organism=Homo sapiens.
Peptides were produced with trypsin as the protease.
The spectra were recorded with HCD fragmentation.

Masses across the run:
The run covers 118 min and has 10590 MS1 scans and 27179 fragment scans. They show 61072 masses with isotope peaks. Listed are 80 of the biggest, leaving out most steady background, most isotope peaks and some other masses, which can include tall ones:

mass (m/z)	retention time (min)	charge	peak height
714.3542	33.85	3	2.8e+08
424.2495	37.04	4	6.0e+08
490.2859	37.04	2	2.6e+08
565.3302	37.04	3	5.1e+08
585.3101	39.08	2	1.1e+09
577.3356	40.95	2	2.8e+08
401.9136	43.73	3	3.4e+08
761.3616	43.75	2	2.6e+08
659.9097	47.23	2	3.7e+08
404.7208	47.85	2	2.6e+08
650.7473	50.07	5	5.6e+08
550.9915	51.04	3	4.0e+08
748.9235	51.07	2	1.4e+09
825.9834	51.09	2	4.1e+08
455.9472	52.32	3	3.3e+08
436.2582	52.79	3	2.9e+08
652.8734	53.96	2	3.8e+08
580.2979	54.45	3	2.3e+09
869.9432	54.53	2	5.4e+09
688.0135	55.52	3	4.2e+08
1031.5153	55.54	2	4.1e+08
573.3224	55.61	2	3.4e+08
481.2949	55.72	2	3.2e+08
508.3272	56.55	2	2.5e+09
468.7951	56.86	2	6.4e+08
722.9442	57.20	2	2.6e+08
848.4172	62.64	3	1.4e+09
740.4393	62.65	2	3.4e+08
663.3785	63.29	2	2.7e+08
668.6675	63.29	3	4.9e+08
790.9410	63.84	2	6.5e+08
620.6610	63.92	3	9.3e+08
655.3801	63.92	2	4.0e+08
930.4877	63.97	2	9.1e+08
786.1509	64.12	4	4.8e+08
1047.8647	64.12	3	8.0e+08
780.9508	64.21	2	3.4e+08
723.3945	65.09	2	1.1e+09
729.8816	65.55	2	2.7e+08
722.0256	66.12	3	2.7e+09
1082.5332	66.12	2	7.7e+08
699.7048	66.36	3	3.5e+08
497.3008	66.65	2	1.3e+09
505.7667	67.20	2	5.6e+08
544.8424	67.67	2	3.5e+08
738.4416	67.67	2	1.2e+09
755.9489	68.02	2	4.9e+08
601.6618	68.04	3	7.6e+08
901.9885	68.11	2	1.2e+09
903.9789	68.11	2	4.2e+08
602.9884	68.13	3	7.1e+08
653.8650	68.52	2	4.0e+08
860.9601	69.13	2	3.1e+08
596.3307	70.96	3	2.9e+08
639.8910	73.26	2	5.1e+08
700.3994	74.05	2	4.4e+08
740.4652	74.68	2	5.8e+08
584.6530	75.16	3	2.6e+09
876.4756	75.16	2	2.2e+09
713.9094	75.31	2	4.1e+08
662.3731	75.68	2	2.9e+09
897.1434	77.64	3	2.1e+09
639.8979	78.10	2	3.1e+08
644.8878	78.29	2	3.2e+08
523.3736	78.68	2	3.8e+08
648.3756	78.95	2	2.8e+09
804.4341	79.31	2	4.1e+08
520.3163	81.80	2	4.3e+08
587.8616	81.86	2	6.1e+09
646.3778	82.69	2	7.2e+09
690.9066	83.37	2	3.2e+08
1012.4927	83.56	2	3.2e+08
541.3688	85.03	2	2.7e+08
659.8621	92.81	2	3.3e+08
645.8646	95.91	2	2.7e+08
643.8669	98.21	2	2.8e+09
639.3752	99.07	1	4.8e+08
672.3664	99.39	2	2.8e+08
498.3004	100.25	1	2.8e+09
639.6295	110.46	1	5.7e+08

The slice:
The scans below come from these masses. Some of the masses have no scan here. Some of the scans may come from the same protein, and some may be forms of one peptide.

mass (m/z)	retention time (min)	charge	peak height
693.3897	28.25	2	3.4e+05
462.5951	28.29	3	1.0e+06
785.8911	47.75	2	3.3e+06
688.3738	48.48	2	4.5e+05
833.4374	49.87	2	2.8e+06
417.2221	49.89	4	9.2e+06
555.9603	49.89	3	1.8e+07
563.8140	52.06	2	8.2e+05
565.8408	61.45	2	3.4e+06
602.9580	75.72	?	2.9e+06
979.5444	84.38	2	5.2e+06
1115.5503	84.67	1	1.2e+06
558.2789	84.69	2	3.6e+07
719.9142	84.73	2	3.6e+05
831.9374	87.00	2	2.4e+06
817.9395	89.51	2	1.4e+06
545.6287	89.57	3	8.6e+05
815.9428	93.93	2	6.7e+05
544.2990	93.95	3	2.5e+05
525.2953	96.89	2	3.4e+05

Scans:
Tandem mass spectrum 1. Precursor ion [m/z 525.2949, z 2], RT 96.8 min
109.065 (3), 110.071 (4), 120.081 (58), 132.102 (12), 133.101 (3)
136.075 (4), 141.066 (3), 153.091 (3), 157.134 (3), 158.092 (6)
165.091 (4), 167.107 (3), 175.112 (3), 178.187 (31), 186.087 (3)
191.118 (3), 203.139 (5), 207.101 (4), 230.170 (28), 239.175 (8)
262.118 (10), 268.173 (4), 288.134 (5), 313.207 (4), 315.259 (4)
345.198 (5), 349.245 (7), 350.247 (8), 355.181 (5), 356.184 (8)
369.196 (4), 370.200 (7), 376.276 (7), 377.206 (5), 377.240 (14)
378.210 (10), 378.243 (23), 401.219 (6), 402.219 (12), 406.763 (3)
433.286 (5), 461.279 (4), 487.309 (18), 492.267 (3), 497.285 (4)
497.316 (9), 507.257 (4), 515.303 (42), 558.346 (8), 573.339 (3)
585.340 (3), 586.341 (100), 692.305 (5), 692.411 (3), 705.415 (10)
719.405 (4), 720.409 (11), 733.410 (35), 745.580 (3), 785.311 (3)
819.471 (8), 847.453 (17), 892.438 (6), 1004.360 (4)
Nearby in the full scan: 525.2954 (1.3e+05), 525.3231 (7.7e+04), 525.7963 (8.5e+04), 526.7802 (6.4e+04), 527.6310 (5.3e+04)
Ions assigned:
y(1) +L 132.102
y(2) +A 203.139
b(1) +(+229.16)-D 345.198
b(2) +G 402.219
b(3) +L 515.303
b(4) +A 586.341
b(5) +F 733.410
b(6) +N 847.453
a(3) 487.309
a(4) 558.346
a(5) 705.415
internal-NA-CO 158.092
internal-NA 186.087
internal-FN 262.118
imm. F 120.081
whole tag 230.170
Matches:
1. (+229.16)-DGLAFNAL, almost certain
Source protein: Spectrin beta chain, erythrocytic (SPTB, P11277) (or a close relative)

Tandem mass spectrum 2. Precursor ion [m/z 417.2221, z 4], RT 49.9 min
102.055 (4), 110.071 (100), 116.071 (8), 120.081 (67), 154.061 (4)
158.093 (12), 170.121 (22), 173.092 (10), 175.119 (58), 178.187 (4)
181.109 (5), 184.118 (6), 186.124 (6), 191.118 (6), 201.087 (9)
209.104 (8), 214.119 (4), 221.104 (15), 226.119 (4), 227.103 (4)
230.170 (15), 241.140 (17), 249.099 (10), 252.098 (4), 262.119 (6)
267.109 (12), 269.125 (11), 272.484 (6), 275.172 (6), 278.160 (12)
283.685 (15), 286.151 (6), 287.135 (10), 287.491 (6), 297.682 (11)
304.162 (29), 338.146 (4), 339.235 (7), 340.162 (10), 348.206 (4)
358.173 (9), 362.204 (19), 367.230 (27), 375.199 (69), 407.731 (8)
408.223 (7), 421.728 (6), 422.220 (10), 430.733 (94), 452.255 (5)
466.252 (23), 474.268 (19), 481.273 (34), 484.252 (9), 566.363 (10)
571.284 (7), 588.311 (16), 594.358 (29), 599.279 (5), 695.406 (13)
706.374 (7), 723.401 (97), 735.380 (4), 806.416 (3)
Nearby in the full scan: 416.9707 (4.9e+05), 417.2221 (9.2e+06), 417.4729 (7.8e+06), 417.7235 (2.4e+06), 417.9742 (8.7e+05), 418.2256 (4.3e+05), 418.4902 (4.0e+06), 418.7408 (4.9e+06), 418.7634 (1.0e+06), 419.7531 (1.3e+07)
Ions assigned:
y(1) +R 175.119
y(2) +E 304.162
y(3) +A 375.199
y(4) +V 474.268
y(5) +N 588.311
y(6) +F 735.380
y(7) +A 806.416
b(1) +(+229.16)-H 367.230
b(1)++ 184.118
b(2) +N 481.273
b(2)++ 241.140
b(3) +L 594.358
b(3)++ 297.682
b(4) +E 723.401
b(4)++ 362.204
b(5)++ +H 430.733
b(5)+++ 287.491
b(6)++ +A 466.252
y(1)-NH3 158.093
y(2)-H2O 286.151
y(2)-NH3 287.135
y(5)-NH3 571.284
b(4)-NH3 706.374
b(5)-H2O++ 421.728
b(5)-NH3++ 422.220
a(1) 339.235
a(3) 566.363
a(4) 695.406
internal-AE-CO 173.092
internal-HA-CO 181.109
internal-NV-CO 186.124
internal-AE 201.087
internal-HA 209.104
internal-NV 214.119
internal-EH-H2O 249.099
internal-FN 262.119
internal-EH 267.109
internal-EHA 338.146
imm. E 102.055
imm. H 110.071
imm. F 120.081
whole tag 230.170
Matches:
1. (+229.16)-HNLEHAFNVAER, almost certain
Source protein: Spectrin beta chain, erythrocytic (SPTB, P11277)

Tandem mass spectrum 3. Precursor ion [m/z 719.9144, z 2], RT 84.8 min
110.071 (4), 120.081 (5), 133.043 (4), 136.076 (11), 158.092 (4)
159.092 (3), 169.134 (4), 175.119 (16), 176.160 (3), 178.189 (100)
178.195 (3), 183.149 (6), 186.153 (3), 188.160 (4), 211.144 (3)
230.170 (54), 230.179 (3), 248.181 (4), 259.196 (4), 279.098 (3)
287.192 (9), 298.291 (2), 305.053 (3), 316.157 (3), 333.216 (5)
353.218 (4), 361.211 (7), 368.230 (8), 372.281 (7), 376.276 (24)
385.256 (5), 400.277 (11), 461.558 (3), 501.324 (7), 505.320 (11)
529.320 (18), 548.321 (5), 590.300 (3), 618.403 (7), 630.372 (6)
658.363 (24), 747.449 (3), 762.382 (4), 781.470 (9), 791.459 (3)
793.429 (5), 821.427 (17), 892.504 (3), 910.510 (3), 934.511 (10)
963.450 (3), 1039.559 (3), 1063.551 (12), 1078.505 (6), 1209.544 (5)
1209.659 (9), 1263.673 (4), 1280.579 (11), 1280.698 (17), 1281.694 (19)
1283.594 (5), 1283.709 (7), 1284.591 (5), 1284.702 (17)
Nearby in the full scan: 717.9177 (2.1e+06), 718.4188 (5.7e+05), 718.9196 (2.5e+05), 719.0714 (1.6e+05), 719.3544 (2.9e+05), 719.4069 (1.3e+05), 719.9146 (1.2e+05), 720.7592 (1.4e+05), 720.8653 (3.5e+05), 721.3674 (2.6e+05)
Ions assigned:
y(1) +K(+229.16) 376.276
y(2) +E 505.320
y(3) +L 618.403
y(4) +Y 781.470
y(5) +E 910.510
y(6) +E 1039.559
b(1) +(+229.16)-G 287.192
b(2) +L 400.277
b(3) +E 529.320
b(4) +E 658.363
b(5) +Y 821.427
b(6) +L 934.511
b(7) +E 1063.551
y(5)-H2O 892.504
a(1) 259.196
a(2) 372.281
a(3) 501.324
a(4) 630.372
a(5) 793.429
imm. Y 136.076
whole tag 230.170
Matches:
1. (+229.16)-GLEEYLEK(+229.16), almost certain
Source protein: Sorting nexin-27 (SNX27, Q96L92)

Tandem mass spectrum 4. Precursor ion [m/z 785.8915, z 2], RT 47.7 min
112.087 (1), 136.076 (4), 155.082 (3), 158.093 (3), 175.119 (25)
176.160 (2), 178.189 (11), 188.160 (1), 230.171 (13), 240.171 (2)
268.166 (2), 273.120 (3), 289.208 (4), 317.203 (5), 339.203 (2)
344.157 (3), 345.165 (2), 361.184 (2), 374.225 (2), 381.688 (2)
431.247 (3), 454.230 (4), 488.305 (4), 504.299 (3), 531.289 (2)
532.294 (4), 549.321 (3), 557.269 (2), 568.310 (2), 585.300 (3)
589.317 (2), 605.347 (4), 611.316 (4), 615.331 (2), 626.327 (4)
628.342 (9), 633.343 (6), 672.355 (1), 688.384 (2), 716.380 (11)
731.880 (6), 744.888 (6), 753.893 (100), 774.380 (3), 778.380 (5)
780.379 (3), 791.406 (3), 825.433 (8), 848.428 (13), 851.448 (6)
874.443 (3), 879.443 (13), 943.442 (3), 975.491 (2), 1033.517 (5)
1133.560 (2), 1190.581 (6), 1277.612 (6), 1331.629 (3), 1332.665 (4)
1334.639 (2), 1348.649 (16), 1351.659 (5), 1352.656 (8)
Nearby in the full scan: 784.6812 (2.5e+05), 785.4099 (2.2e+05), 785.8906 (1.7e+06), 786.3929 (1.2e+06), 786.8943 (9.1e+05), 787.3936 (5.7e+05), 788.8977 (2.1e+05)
Ions assigned:
y(1) +R 175.119
y(3) +AD 361.184
y(5) +GI 531.289
y(6) +P 628.342
y(7) +Y 791.406
b(1) +(+229.16)-S 317.203
b(2) +G 374.225
b(3) +G 431.247
b(4) +T 532.294
b(5) +T 633.343
b(6) +M(+15.99) 780.379
b(7) +Y 943.442
y(1)-NH3 158.093
y(2)-NH3 273.120
y(3)-NH3 344.157
y(6)-NH3 611.316
y(7)-NH3 774.380
y(8)-CH4SO 874.443
y(9)-CH4SO 975.491
y(11)-CH4SO 1133.560
y(12)-CH4SO 1190.581
b(5)-H2O 615.331
b(6)-CH4SO 716.380
b(7)-CH4SO 879.443
b(9)-CH4SO 1033.517
b(12)-CH4SO 1332.665
a(1) 289.208
a(4) 504.299
a(5) 605.347
precursor-CH4SO++ 753.893
internal-PGI 268.166
internal-PGIA 339.203
internal-PGIAD 454.230
imm. R-NH3 112.087
imm. Y 136.076
whole tag 230.171
Matches:
1. (+229.16)-SGGTTM(+15.99)YPGIADR, almost certain
Source protein: Actin, cytoplasmic 1 (ACTB, P60709) (or a close relative)

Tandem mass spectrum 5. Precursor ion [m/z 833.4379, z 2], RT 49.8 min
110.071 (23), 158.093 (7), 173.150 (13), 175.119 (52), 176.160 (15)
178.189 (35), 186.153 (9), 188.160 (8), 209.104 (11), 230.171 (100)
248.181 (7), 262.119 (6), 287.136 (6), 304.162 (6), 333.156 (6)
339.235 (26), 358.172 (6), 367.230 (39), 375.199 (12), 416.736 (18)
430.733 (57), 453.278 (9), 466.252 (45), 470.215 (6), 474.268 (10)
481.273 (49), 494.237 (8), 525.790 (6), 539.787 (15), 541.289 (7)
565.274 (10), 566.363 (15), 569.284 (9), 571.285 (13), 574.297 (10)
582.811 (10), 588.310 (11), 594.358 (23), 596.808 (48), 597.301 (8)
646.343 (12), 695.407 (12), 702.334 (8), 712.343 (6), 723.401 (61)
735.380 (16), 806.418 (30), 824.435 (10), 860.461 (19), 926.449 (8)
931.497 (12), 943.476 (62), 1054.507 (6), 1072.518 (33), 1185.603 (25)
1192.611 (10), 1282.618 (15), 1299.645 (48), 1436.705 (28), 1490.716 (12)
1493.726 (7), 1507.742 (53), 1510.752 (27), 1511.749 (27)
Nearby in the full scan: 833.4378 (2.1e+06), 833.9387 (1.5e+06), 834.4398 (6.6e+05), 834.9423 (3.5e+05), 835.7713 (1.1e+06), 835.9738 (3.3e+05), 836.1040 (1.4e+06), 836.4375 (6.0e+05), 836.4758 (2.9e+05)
The same neutral mass as scan 2, at another charge and at about the same time. The peaks in common include that scan's b(6)++, y(1), y(2), y(3), y(4), y(5), y(6) and y(7).
Ions assigned:
y(1) +R 175.119
y(2) +E 304.162
y(3) +A 375.199
y(4) +V 474.268
y(5) +N 588.310
y(6) +F 735.380
y(7) +A 806.418
y(8) +H 943.476
y(9) +E 1072.518
y(10) +L 1185.603
y(11) +N 1299.645
b(1) +(+229.16)-H 367.230
b(2) +N 481.273
b(3) +L 594.358
b(4) +E 723.401
b(5) +H 860.461
b(6) +A 931.497
b(6)++ 466.252
b(7)++ +F 539.787
b(8) +N 1192.611
b(8)++ 596.808
b(9)++ +V 646.343
y(1)-NH3 158.093
y(2)-NH3 287.136
y(3)-NH3 358.172
y(5)-NH3 571.285
y(8)-NH3 926.449
y(9)-H2O 1054.507
y(11)-NH3 1282.618
a(1) 339.235
a(2) 453.278
a(3) 566.363
a(4) 695.407
precursor-H2O++ 824.435
internal-HA 209.104
internal-FN 262.119
internal-AFN 333.156
internal-HAFN 470.215
internal-NLEH 494.237
imm. H 110.071
whole tag 230.171
Matches:
1. (+229.16)-HNLEHAFNVAER, almost certain
Source protein: Spectrin beta chain, erythrocytic (SPTB, P11277)

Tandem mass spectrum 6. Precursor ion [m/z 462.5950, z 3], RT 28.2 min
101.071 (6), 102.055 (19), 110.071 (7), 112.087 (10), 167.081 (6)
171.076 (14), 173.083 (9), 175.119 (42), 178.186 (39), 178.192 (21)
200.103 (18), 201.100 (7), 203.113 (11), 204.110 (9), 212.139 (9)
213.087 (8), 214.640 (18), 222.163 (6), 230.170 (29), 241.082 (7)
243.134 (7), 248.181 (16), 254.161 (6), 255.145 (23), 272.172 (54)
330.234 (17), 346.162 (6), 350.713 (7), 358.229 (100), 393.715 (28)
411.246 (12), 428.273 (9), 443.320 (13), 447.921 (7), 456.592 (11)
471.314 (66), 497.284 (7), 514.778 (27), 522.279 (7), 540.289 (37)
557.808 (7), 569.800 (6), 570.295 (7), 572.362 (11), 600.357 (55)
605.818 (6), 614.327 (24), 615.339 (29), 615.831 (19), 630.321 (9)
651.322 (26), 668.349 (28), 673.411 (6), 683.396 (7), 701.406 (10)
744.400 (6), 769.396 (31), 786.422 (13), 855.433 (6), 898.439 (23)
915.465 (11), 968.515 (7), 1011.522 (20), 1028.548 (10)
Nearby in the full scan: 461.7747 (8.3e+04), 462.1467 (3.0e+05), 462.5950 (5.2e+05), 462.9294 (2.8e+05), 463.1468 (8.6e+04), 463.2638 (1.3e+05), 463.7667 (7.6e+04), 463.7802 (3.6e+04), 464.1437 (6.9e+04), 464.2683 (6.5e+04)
Ions assigned:
y(1) +R 175.119
y(2) +P 272.172
y(3) +R 428.273
y(3)++ 214.640
y(6) +TQE 786.422
y(6)++ 393.715
y(7) +E 915.465
y(8) +I 1028.548
y(8)++ 514.778
b(1) +(+229.16)-Q 358.229
b(2) +I 471.314
b(3) +E 600.357
b(4) +T 701.406
b(7)++ +QER 557.808
y(2)-H2O 254.161
y(2)-NH3 255.145
y(3)-NH3 411.246
y(4)-NH3 540.289
y(5)-NH3 668.349
y(6)-NH3 769.396
y(7)-NH3 898.439
y(8)-NH3 1011.522
b(4)-H2O 683.396
a(1) 330.234
a(2) 443.320
a(3) 572.362
a(4) 673.411
precursor-H2O+++ 456.592
internal-IE 243.134
imm. Q 101.071
imm. E 102.055
imm. R-NH3 112.087
whole tag 230.170
Matches:
1. (+229.16)-QIETQERPR, almost certain
Source protein: Spectrin beta chain, erythrocytic (SPTB, P11277)

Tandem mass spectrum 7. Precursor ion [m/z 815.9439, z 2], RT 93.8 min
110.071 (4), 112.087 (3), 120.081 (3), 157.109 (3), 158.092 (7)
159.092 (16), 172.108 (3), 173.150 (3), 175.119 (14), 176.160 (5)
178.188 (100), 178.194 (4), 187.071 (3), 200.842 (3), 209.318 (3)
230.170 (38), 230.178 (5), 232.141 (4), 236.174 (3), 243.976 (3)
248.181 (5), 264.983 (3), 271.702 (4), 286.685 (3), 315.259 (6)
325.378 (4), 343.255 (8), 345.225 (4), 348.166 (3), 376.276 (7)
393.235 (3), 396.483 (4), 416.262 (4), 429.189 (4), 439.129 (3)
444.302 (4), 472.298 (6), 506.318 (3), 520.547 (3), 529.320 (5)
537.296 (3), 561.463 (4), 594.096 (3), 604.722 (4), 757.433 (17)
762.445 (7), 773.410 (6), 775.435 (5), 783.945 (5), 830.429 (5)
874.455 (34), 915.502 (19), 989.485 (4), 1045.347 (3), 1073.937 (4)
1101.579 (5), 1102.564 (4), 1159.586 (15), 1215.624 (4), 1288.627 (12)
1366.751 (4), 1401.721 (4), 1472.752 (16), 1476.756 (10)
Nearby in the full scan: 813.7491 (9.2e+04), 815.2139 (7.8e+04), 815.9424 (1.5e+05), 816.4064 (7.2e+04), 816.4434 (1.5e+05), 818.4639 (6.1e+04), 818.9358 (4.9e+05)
Ions assigned:
y(1) +R 175.119
y(2) +G 232.141
y(3) +L 345.225
y(4) +A 416.262
y(7) +GWN 773.410
y(8) +T 874.455
y(9) +D 989.485
y(10) +L 1102.564
y(11) +G 1159.586
y(12) +E 1288.627
b(1) +(+229.16)-L 343.255
b(2) +E 472.298
b(3) +G 529.320
b(5) +LD 757.433
b(7) +TG 915.502
b(8) +W 1101.579
b(9) +N 1215.624
y(1)-H2O 157.109
y(1)-NH3 158.092
a(1) 315.259
a(2) 444.302
internal-GWNA 429.189
imm. R-NH3 112.087
imm. W 159.092
whole tag 230.170
Matches:
1. (+229.16)-LEGLDTGWNALGR, almost certain
Source protein: Spectrin beta chain, erythrocytic (SPTB, P11277)

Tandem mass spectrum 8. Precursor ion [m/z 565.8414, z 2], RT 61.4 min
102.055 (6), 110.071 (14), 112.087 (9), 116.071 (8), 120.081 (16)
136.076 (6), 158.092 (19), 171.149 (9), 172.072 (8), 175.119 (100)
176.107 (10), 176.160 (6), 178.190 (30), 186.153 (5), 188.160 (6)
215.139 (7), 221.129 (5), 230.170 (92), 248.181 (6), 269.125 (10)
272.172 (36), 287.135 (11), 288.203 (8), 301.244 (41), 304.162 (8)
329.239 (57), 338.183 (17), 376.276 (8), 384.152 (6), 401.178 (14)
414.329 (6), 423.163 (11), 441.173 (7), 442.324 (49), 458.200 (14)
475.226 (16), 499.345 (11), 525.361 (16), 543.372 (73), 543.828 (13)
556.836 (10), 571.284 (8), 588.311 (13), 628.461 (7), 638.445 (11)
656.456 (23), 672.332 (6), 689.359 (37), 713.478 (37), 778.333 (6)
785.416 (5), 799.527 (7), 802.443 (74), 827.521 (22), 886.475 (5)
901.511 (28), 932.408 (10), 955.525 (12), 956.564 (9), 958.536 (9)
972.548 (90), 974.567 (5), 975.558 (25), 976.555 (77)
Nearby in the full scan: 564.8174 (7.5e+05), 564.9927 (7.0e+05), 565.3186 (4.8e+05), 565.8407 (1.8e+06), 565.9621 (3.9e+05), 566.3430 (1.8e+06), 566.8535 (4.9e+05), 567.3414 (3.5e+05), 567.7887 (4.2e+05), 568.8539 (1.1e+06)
Ions assigned:
y(1) +R 175.119
y(2) +E 304.162
y(4) +GN 475.226
y(5) +I 588.311
y(6) +T 689.359
y(7) +I 802.443
b(1) +(+229.16)-V 329.239
b(2) +I 442.324
b(3) +T 543.372
b(4) +I 656.456
b(5) +G 713.478
b(6) +N 827.521
b(7) +E 956.564
y(1)-NH3 158.092
y(2)-NH3 287.135
y(3)-NH3 401.178
y(4)-NH3 458.200
y(5)-NH3 571.284
y(6)-NH3 672.332
y(7)-NH3 785.416
b(3)-H2O 525.361
b(4)-H2O 638.445
a(1) 301.244
a(2) 414.329
a(4) 628.461
a(6) 799.527
precursor-H2O++ 556.836
internal-GN 172.072
internal-IT 215.139
imm. E 102.055
imm. R-NH3 112.087
whole tag 230.170
Matches:
1. (+229.16)-VITIGNER, almost certain
Source protein: Actin, cytoplasmic 1 (ACTB, P60709) (or a close relative)

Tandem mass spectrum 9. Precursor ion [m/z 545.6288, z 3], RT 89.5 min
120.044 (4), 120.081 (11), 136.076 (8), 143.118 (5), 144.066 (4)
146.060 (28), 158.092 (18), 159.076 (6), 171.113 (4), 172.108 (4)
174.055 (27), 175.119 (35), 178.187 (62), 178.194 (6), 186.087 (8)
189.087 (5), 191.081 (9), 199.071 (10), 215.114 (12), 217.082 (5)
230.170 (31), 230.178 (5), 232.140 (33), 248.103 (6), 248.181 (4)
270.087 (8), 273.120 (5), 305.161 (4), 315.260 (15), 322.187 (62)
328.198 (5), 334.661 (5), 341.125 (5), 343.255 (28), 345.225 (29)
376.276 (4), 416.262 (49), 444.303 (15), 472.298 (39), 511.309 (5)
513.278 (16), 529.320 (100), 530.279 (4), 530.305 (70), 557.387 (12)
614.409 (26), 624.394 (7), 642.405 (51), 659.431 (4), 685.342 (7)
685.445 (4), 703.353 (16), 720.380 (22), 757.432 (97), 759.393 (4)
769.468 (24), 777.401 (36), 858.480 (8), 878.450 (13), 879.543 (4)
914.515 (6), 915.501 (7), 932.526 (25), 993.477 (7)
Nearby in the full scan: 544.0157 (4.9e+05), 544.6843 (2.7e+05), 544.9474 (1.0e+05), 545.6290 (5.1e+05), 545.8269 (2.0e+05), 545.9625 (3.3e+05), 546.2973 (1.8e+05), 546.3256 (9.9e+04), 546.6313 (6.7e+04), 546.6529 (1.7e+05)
Relative to scan 7, this peptide measures about 3.99 Da heavier. The peaks in common include that scan's b(2), b(3), b(5), b(7), y(1), y(2), y(3) and y(4). Shifted by that mass: scan 7's y(7) to 777.401, y(8) to 878.450, y(9) to 993.477.
Ions assigned:
y(1) +R 175.119
y(2) +G 232.140
y(3) +L 345.225
y(4) +A 416.262
y(5) +N 530.305
y(6) +W(+3.99) 720.380
y(7) +G 777.401
y(8) +T 878.450
y(9) +D 993.477
b(1) +(+229.16)-L 343.255
b(2) +E 472.298
b(3) +G 529.320
b(4) +L 642.405
b(5) +D 757.432
b(6) +T 858.480
b(7) +G 915.501
y(1)-NH3 158.092
y(2)-NH3 215.114
y(3)-NH3 328.198
y(5)-NH3 513.278
y(6)-NH3 703.353
b(3)-H2O 511.309
b(4)-H2O 624.394
a(1) 315.260
a(2) 444.303
a(4) 614.409
internal-GL-CO 143.118
internal-TG 159.076
internal-GL 171.113
internal-NA 186.087
internal-DT-CO 189.087
internal-DT-H2O 199.071
internal-DT 217.082
internal-GW(+3.99) 248.103
whole tag 230.170
Matches:
1. (+229.16)-LEGLDTGW(+3.99)NALGR, highly likely
Source protein: Spectrin beta chain, erythrocytic (SPTB, P11277)

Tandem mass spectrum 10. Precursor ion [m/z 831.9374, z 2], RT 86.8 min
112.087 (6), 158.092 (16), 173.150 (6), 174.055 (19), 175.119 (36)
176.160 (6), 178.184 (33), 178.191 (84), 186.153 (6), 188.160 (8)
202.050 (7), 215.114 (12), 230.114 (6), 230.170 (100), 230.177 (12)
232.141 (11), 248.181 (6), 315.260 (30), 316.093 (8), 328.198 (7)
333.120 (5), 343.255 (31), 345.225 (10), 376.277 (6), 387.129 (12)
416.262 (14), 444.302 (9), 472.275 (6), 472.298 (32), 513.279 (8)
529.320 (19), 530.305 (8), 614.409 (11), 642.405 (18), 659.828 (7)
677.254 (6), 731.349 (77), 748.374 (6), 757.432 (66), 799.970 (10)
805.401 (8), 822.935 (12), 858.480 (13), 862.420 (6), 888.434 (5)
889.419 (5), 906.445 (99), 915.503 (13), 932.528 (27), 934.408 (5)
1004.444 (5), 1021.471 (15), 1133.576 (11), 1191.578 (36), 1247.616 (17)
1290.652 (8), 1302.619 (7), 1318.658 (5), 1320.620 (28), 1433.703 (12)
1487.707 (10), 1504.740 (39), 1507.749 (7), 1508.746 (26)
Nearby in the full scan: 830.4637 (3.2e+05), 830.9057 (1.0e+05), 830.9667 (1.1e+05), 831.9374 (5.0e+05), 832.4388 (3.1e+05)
Against scan 7, this peptide measures about 31.99 Da heavier. Recurring here: that scan's b(2), b(3), b(5), b(7), y(1), y(2), y(3) and y(4). Shifted by that mass: that scan's b(8) to 1133.576, b(9) to 1247.616, y(7) to 805.401, y(8) to 906.445, y(9) to 1021.471.
Ions assigned:
y(1) +R 175.119
y(2) +G 232.141
y(3) +L 345.225
y(4) +A 416.262
y(5) +N 530.305
y(6) +W(+31.99) 748.374
y(7) +G 805.401
y(8) +T 906.445
y(9) +D 1021.471
y(11) +GL 1191.578
y(12) +E 1320.620
b(1) +(+229.16)-L 343.255
b(2) +E 472.298
b(3) +G 529.320
b(4) +L 642.405
b(5) +D 757.432
b(6) +T 858.480
b(7) +G 915.503
b(8) +W(+31.99) 1133.576
b(9) +N 1247.616
b(10) +A 1318.658
y(1)-NH3 158.092
y(2)-NH3 215.114
y(3)-NH3 328.198
y(5)-NH3 513.279
y(6)-NH3 731.349
y(8)-H2O 888.434
y(8)-NH3 889.419
y(9)-NH3 1004.444
y(12)-H2O 1302.619
a(1) 315.260
a(2) 444.302
a(4) 614.409
a(10) 1290.652
precursor-H2O++ 822.935
internal-W(+31.99)N 333.120
imm. R-NH3 112.087
whole tag 230.170
Matches:
1. (+229.16)-LEGLDTGW(+31.99)NALGR, highly likely
Source protein: Spectrin beta chain, erythrocytic (SPTB, P11277)

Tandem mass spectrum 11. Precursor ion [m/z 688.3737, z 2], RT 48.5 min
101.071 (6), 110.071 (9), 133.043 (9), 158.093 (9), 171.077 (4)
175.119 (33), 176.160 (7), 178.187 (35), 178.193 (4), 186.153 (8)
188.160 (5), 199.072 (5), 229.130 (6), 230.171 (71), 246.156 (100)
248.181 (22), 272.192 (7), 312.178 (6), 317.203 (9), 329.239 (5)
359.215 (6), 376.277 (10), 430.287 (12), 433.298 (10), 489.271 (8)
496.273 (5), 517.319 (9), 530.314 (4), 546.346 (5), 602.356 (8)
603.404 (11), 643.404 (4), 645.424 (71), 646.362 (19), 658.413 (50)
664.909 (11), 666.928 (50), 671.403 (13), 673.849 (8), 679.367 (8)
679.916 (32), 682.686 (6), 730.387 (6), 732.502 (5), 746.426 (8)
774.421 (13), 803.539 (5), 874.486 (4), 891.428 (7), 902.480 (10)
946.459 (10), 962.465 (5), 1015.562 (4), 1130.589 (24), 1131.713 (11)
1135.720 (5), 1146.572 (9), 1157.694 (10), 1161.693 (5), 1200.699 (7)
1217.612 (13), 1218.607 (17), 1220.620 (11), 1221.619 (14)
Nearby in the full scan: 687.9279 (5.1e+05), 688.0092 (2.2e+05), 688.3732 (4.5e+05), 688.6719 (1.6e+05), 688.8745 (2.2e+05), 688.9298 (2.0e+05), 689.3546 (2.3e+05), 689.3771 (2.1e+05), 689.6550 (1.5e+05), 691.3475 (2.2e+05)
Ions assigned:
y(1) +R 175.119
y(2) +A 246.156
y(6) 730.387
y(8) +SE 946.459
b(1) +(+229.16)-S 317.203
b(2) +L 430.287
b(3) +S 517.319
b(4) +E 646.362
b(5) +Q 774.421
b(6) +Q 902.480
b(7) +L 1015.562
b(8) +D 1130.589
y(1)-NH3 158.093
y(2)-NH3 229.130
a(5) 746.426
a(6) 874.486
precursor-H2O++ 679.367
imm. Q 101.071
whole tag 230.171
Matches:
1. (+229.16)-SLSEQQLDAR, almost certain
Source protein: Sorting nexin-27 (SNX27, Q96L92)

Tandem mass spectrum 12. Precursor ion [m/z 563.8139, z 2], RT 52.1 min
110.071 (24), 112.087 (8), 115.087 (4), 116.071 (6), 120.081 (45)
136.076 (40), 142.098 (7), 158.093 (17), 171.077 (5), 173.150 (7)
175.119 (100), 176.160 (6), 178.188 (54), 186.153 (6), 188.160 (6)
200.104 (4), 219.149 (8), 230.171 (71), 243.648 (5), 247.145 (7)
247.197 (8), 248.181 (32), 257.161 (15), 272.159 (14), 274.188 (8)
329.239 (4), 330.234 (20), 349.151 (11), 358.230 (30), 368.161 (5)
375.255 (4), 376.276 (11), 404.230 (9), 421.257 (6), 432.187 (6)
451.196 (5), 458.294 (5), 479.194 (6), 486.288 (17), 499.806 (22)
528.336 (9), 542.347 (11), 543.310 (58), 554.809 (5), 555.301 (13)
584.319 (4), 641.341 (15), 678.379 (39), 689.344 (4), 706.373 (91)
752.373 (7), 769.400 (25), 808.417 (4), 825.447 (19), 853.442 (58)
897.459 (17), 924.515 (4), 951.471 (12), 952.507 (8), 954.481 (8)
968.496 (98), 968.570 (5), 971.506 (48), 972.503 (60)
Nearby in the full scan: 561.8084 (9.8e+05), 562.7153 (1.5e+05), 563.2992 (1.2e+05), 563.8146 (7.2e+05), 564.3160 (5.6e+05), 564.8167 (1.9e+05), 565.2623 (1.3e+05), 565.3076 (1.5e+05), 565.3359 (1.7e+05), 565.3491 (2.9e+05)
Ions assigned:
y(1) +R 175.119
y(2) +V 274.188
y(3) +F 421.257
y(4) +Y 584.319
y(5) +G 641.341
y(6) +Q 769.400
b(1) +(+229.16)-Q 358.230
b(2) +Q 486.288
b(3) +G 543.310
b(4) +Y 706.373
b(5) +F 853.442
b(6) +V 952.507
y(1)-NH3 158.093
y(2)-NH3 257.161
y(3)-NH3 404.230
y(6)-NH3 752.373
b(4)-NH3 689.344
a(1) 330.234
a(2) 458.294
a(4) 678.379
a(5) 825.447
a(6) 924.515
precursor-H2O++ 554.809
precursor-NH3++ 555.301
internal-FV-CO 219.149
internal-FV 247.145
internal-QGY 349.151
internal-GYF 368.161
imm. R-NH3 112.087
imm. F 120.081
imm. Y 136.076
whole tag 230.171
Matches:
1. (+229.16)-QQGYFVR, almost certain
Source protein: Perilipin-5 (PLIN5, Q00G26)

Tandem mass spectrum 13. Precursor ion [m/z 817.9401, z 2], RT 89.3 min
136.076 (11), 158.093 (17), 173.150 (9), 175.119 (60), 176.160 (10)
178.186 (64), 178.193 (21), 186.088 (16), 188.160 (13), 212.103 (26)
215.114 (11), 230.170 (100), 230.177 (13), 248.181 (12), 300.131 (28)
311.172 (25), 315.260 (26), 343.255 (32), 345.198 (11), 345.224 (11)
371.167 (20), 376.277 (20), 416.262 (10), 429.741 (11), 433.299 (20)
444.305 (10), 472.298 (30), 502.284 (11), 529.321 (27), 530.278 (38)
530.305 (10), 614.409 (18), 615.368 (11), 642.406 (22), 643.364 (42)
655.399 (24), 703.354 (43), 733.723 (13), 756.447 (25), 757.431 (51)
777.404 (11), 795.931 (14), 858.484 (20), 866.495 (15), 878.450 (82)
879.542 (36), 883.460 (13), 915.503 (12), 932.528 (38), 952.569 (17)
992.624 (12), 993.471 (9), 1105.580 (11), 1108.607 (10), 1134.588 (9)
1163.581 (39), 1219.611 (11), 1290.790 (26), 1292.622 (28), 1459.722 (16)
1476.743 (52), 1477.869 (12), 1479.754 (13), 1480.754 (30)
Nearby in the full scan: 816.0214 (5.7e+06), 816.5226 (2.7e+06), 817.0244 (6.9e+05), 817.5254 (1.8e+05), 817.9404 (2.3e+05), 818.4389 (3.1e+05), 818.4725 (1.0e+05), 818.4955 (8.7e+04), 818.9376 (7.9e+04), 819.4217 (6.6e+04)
The same neutral mass as scan 9, at another charge and at about the same time. Shared peaks include that scan's b(7), y(1), y(3), y(4), y(5), y(7), y(8) and y(9).
Ions assigned:
y(1) +R 175.119
y(3) +LG 345.224
y(4) +A 416.262
y(5) +N 530.305
y(7) +GW(+3.99) 777.404
y(8) +T 878.450
y(9) +D 993.471
y(11) +GL 1163.581
y(12) +E 1292.622
b(1) +(+229.16)-L 343.255
b(2) +E 472.298
b(3) +G 529.321
b(4) +L 642.406
b(5) +D 757.431
b(6) +T 858.484
b(7) +G 915.503
b(8) +W(+3.99) 1105.580
b(9) +N 1219.611
y(1)-NH3 158.093
y(2)-NH3 215.114
y(6)-NH3 703.354
a(1) 315.260
a(2) 444.305
a(4) 614.409
whole tag 230.170
Matches:
1. (+229.16)-LEGLDTGW(+3.99)NALGR, highly likely
Source protein: Spectrin beta chain, erythrocytic (SPTB, P11277)

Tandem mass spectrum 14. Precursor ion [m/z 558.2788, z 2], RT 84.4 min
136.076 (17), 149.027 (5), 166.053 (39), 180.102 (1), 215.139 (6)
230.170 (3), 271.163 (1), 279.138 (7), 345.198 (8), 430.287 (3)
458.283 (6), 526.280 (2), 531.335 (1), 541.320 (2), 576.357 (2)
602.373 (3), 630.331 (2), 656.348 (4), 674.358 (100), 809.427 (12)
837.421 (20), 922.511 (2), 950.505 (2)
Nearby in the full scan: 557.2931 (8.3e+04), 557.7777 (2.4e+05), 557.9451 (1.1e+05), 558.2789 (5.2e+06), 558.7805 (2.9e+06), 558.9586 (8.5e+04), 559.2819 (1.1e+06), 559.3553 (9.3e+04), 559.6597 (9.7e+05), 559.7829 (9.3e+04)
Ions assigned:
y(1) +M(+15.99) 166.053
y(2) +L 279.138
b(1) +(+229.16)-D 345.198
b(2) +L 458.283
b(4) +TD 674.358
b(5) +Y 837.421
b(6) +L 950.505
y(2)-CH4SO 215.139
b(3)-H2O 541.320
b(4)-H2O 656.348
a(2) 430.287
a(3) 531.335
a(5) 809.427
a(6) 922.511
precursor-CH4SO++ 526.280
imm. Y 136.076
whole tag 230.170
Matches:
1. (+229.16)-DLTDYLM(+15.99), almost certain
Source protein: Actin, cytoplasmic 1 (ACTB, P60709) (or a close relative)

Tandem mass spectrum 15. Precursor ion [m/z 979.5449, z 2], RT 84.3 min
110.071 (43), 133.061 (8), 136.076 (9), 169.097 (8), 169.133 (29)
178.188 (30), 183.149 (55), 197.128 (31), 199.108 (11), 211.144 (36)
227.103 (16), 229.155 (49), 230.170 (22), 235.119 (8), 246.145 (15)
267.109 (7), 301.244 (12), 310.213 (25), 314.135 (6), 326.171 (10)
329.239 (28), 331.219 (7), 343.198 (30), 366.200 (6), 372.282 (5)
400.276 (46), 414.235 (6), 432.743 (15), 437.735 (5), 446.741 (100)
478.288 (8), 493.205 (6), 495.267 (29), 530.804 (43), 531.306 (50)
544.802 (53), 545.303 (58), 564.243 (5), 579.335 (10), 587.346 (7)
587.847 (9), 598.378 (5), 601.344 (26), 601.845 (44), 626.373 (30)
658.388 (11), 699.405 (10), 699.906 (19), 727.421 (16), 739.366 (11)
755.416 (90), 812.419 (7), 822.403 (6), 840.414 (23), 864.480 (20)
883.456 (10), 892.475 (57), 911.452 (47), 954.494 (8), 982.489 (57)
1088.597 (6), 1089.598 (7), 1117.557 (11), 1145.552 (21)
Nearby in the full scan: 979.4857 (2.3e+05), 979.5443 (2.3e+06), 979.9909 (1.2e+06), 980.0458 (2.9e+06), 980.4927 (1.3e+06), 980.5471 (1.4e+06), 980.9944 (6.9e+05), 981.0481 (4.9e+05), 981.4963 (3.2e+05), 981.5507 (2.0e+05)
Ions assigned:
y(1) +N 133.061
y(2) +L 246.145
y(3) +P 343.198
y(4) +A 414.235
b(1) +(+229.16)-V 329.239
b(2) +A 400.276
b(4) +PE 626.373
b(5) +E 755.416
b(6) +H 892.475
b(8) +PV 1088.597
b(8)++ 544.802
b(9)++ +L 601.344
y(3)-NH3 326.171
b(11)-H2O++ 699.405
a(1) 301.244
a(2) 372.282
a(4) 598.378
a(5) 727.421
a(6) 864.480
internal-PVL 310.213
internal-PEEH 493.205
imm. H 110.071
whole tag 230.170
b(8)++ 13C 545.303
b(8) 13C 1089.598
Matches:
1. (+229.16)-VAPEEHPVLLTEAPLN, almost certain
Source protein: Actin, cytoplasmic 1 (ACTB, P60709) (or a close relative)

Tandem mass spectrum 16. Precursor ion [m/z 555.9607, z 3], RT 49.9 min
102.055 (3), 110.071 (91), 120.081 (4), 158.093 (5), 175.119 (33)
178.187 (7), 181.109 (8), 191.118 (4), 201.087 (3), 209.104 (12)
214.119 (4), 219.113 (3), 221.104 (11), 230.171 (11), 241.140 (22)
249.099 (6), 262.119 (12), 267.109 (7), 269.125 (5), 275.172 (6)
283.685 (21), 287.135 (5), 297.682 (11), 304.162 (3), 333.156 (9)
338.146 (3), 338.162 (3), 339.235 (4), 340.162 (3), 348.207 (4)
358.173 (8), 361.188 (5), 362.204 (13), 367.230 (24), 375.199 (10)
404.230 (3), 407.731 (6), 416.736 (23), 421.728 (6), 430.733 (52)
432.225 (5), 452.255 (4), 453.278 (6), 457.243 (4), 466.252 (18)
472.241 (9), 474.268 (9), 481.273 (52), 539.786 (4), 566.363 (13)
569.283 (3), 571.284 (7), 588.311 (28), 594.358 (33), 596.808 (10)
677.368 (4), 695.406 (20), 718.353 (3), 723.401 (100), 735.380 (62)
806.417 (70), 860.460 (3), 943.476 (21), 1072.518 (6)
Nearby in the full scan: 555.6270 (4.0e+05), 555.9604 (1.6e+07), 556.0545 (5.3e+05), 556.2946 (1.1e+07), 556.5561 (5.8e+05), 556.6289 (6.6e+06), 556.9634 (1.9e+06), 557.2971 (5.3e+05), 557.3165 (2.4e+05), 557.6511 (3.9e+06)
Same neutral mass as scan 2, at another charge and at about the same time. The peaks in common include that scan's b(6)++, y(1), y(2), y(3), y(4), y(5), y(6) and y(7).
Ions assigned:
y(1) +R 175.119
y(2) +E 304.162
y(3) +A 375.199
y(4) +V 474.268
y(5) +N 588.311
y(6) +F 735.380
y(7) +A 806.417
y(8) +H 943.476
y(8)++ 472.241
y(9) +E 1072.518
b(1) +(+229.16)-H 367.230
b(2) +N 481.273
b(2)++ 241.140
b(3) +L 594.358
b(3)++ 297.682
b(4) +E 723.401
b(4)++ 362.204
b(5) +H 860.460
b(5)++ 430.733
b(6)++ +A 466.252
b(7)++ +F 539.786
b(8)++ +N 596.808
y(1)-NH3 158.093
y(2)-NH3 287.135
y(3)-NH3 358.173
y(4)-NH3 457.243
y(5)-NH3 571.284
y(6)-NH3 718.353
b(5)-H2O++ 421.728
a(1) 339.235
a(2) 453.278
a(3) 566.363
a(4) 695.406
internal-HA-CO 181.109
internal-AF-CO 191.118
internal-AE 201.087
internal-HA 209.104
internal-NV 214.119
internal-AF 219.113
internal-EH-H2O 249.099
internal-FN 262.119
internal-EH 267.109
internal-AFN 333.156
internal-EHA 338.146
internal-FNV 361.188
internal-AFNV 432.225
imm. E 102.055
imm. H 110.071
imm. F 120.081
whole tag 230.171
Matches:
1. (+229.16)-HNLEHAFNVAER, almost certain
Source protein: Spectrin beta chain, erythrocytic (SPTB, P11277)

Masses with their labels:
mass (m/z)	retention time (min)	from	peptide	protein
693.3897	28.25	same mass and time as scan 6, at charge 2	(+229.16)-QIETQERPR	SPTB
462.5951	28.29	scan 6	(+229.16)-QIETQERPR	SPTB
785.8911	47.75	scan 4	(+229.16)-SGGTTM(+15.99)YPGIADR	ACTB (or a close relative)
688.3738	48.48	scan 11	(+229.16)-SLSEQQLDAR	SNX27
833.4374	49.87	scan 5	(+229.16)-HNLEHAFNVAER	SPTB
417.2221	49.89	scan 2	(+229.16)-HNLEHAFNVAER	SPTB
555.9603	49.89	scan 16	(+229.16)-HNLEHAFNVAER	SPTB
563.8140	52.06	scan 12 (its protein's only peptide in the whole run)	(+229.16)-QQGYFVR	PLIN5 (rests on one peptide)
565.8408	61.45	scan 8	(+229.16)-VITIGNER	ACTB (or a close relative)
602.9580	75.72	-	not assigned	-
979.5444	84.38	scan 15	(+229.16)-VAPEEHPVLLTEAPLN	ACTB (or a close relative)
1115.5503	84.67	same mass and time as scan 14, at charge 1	(+229.16)-DLTDYLM(+15.99)	ACTB (or a close relative)
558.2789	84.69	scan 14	(+229.16)-DLTDYLM(+15.99)	ACTB (or a close relative)
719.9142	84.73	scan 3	(+229.16)-GLEEYLEK(+229.16)	SNX27
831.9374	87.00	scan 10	(+229.16)-LEGLDTGW(+31.99)NALGR	SPTB
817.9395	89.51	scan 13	(+229.16)-LEGLDTGW(+3.99)NALGR	SPTB
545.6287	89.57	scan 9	(+229.16)-LEGLDTGW(+3.99)NALGR	SPTB
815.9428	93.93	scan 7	(+229.16)-LEGLDTGWNALGR	SPTB
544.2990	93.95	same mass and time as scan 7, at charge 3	(+229.16)-LEGLDTGWNALGR	SPTB
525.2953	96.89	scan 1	(+229.16)-DGLAFNAL	SPTB (or a close relative)

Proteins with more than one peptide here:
- Scans 1, 2, 5, 6, 7, 9, 10, 13 and 16: 4 peptides of Spectrin beta chain, erythrocytic (SPTB, P11277). These scans cover residues 204-211, 232-243, 1143-1155 and 1925-1933 of its 2137 residues. 1 of the peptides could also come from a close relative.
- Scans 3 and 11: 2 peptides of Sorting nexin-27 (SNX27, Q96L92). These scans cover residues 226-235 and 238-245 of its 541 residues.
- Scans 4, 8, 14 and 15: 4 peptides of Actin, cytoplasmic 1 (ACTB, P60709). These scans cover residues 96-111, 184-190, 247-254 and 300-312 of its 375 residues. Each could also come from a close relative.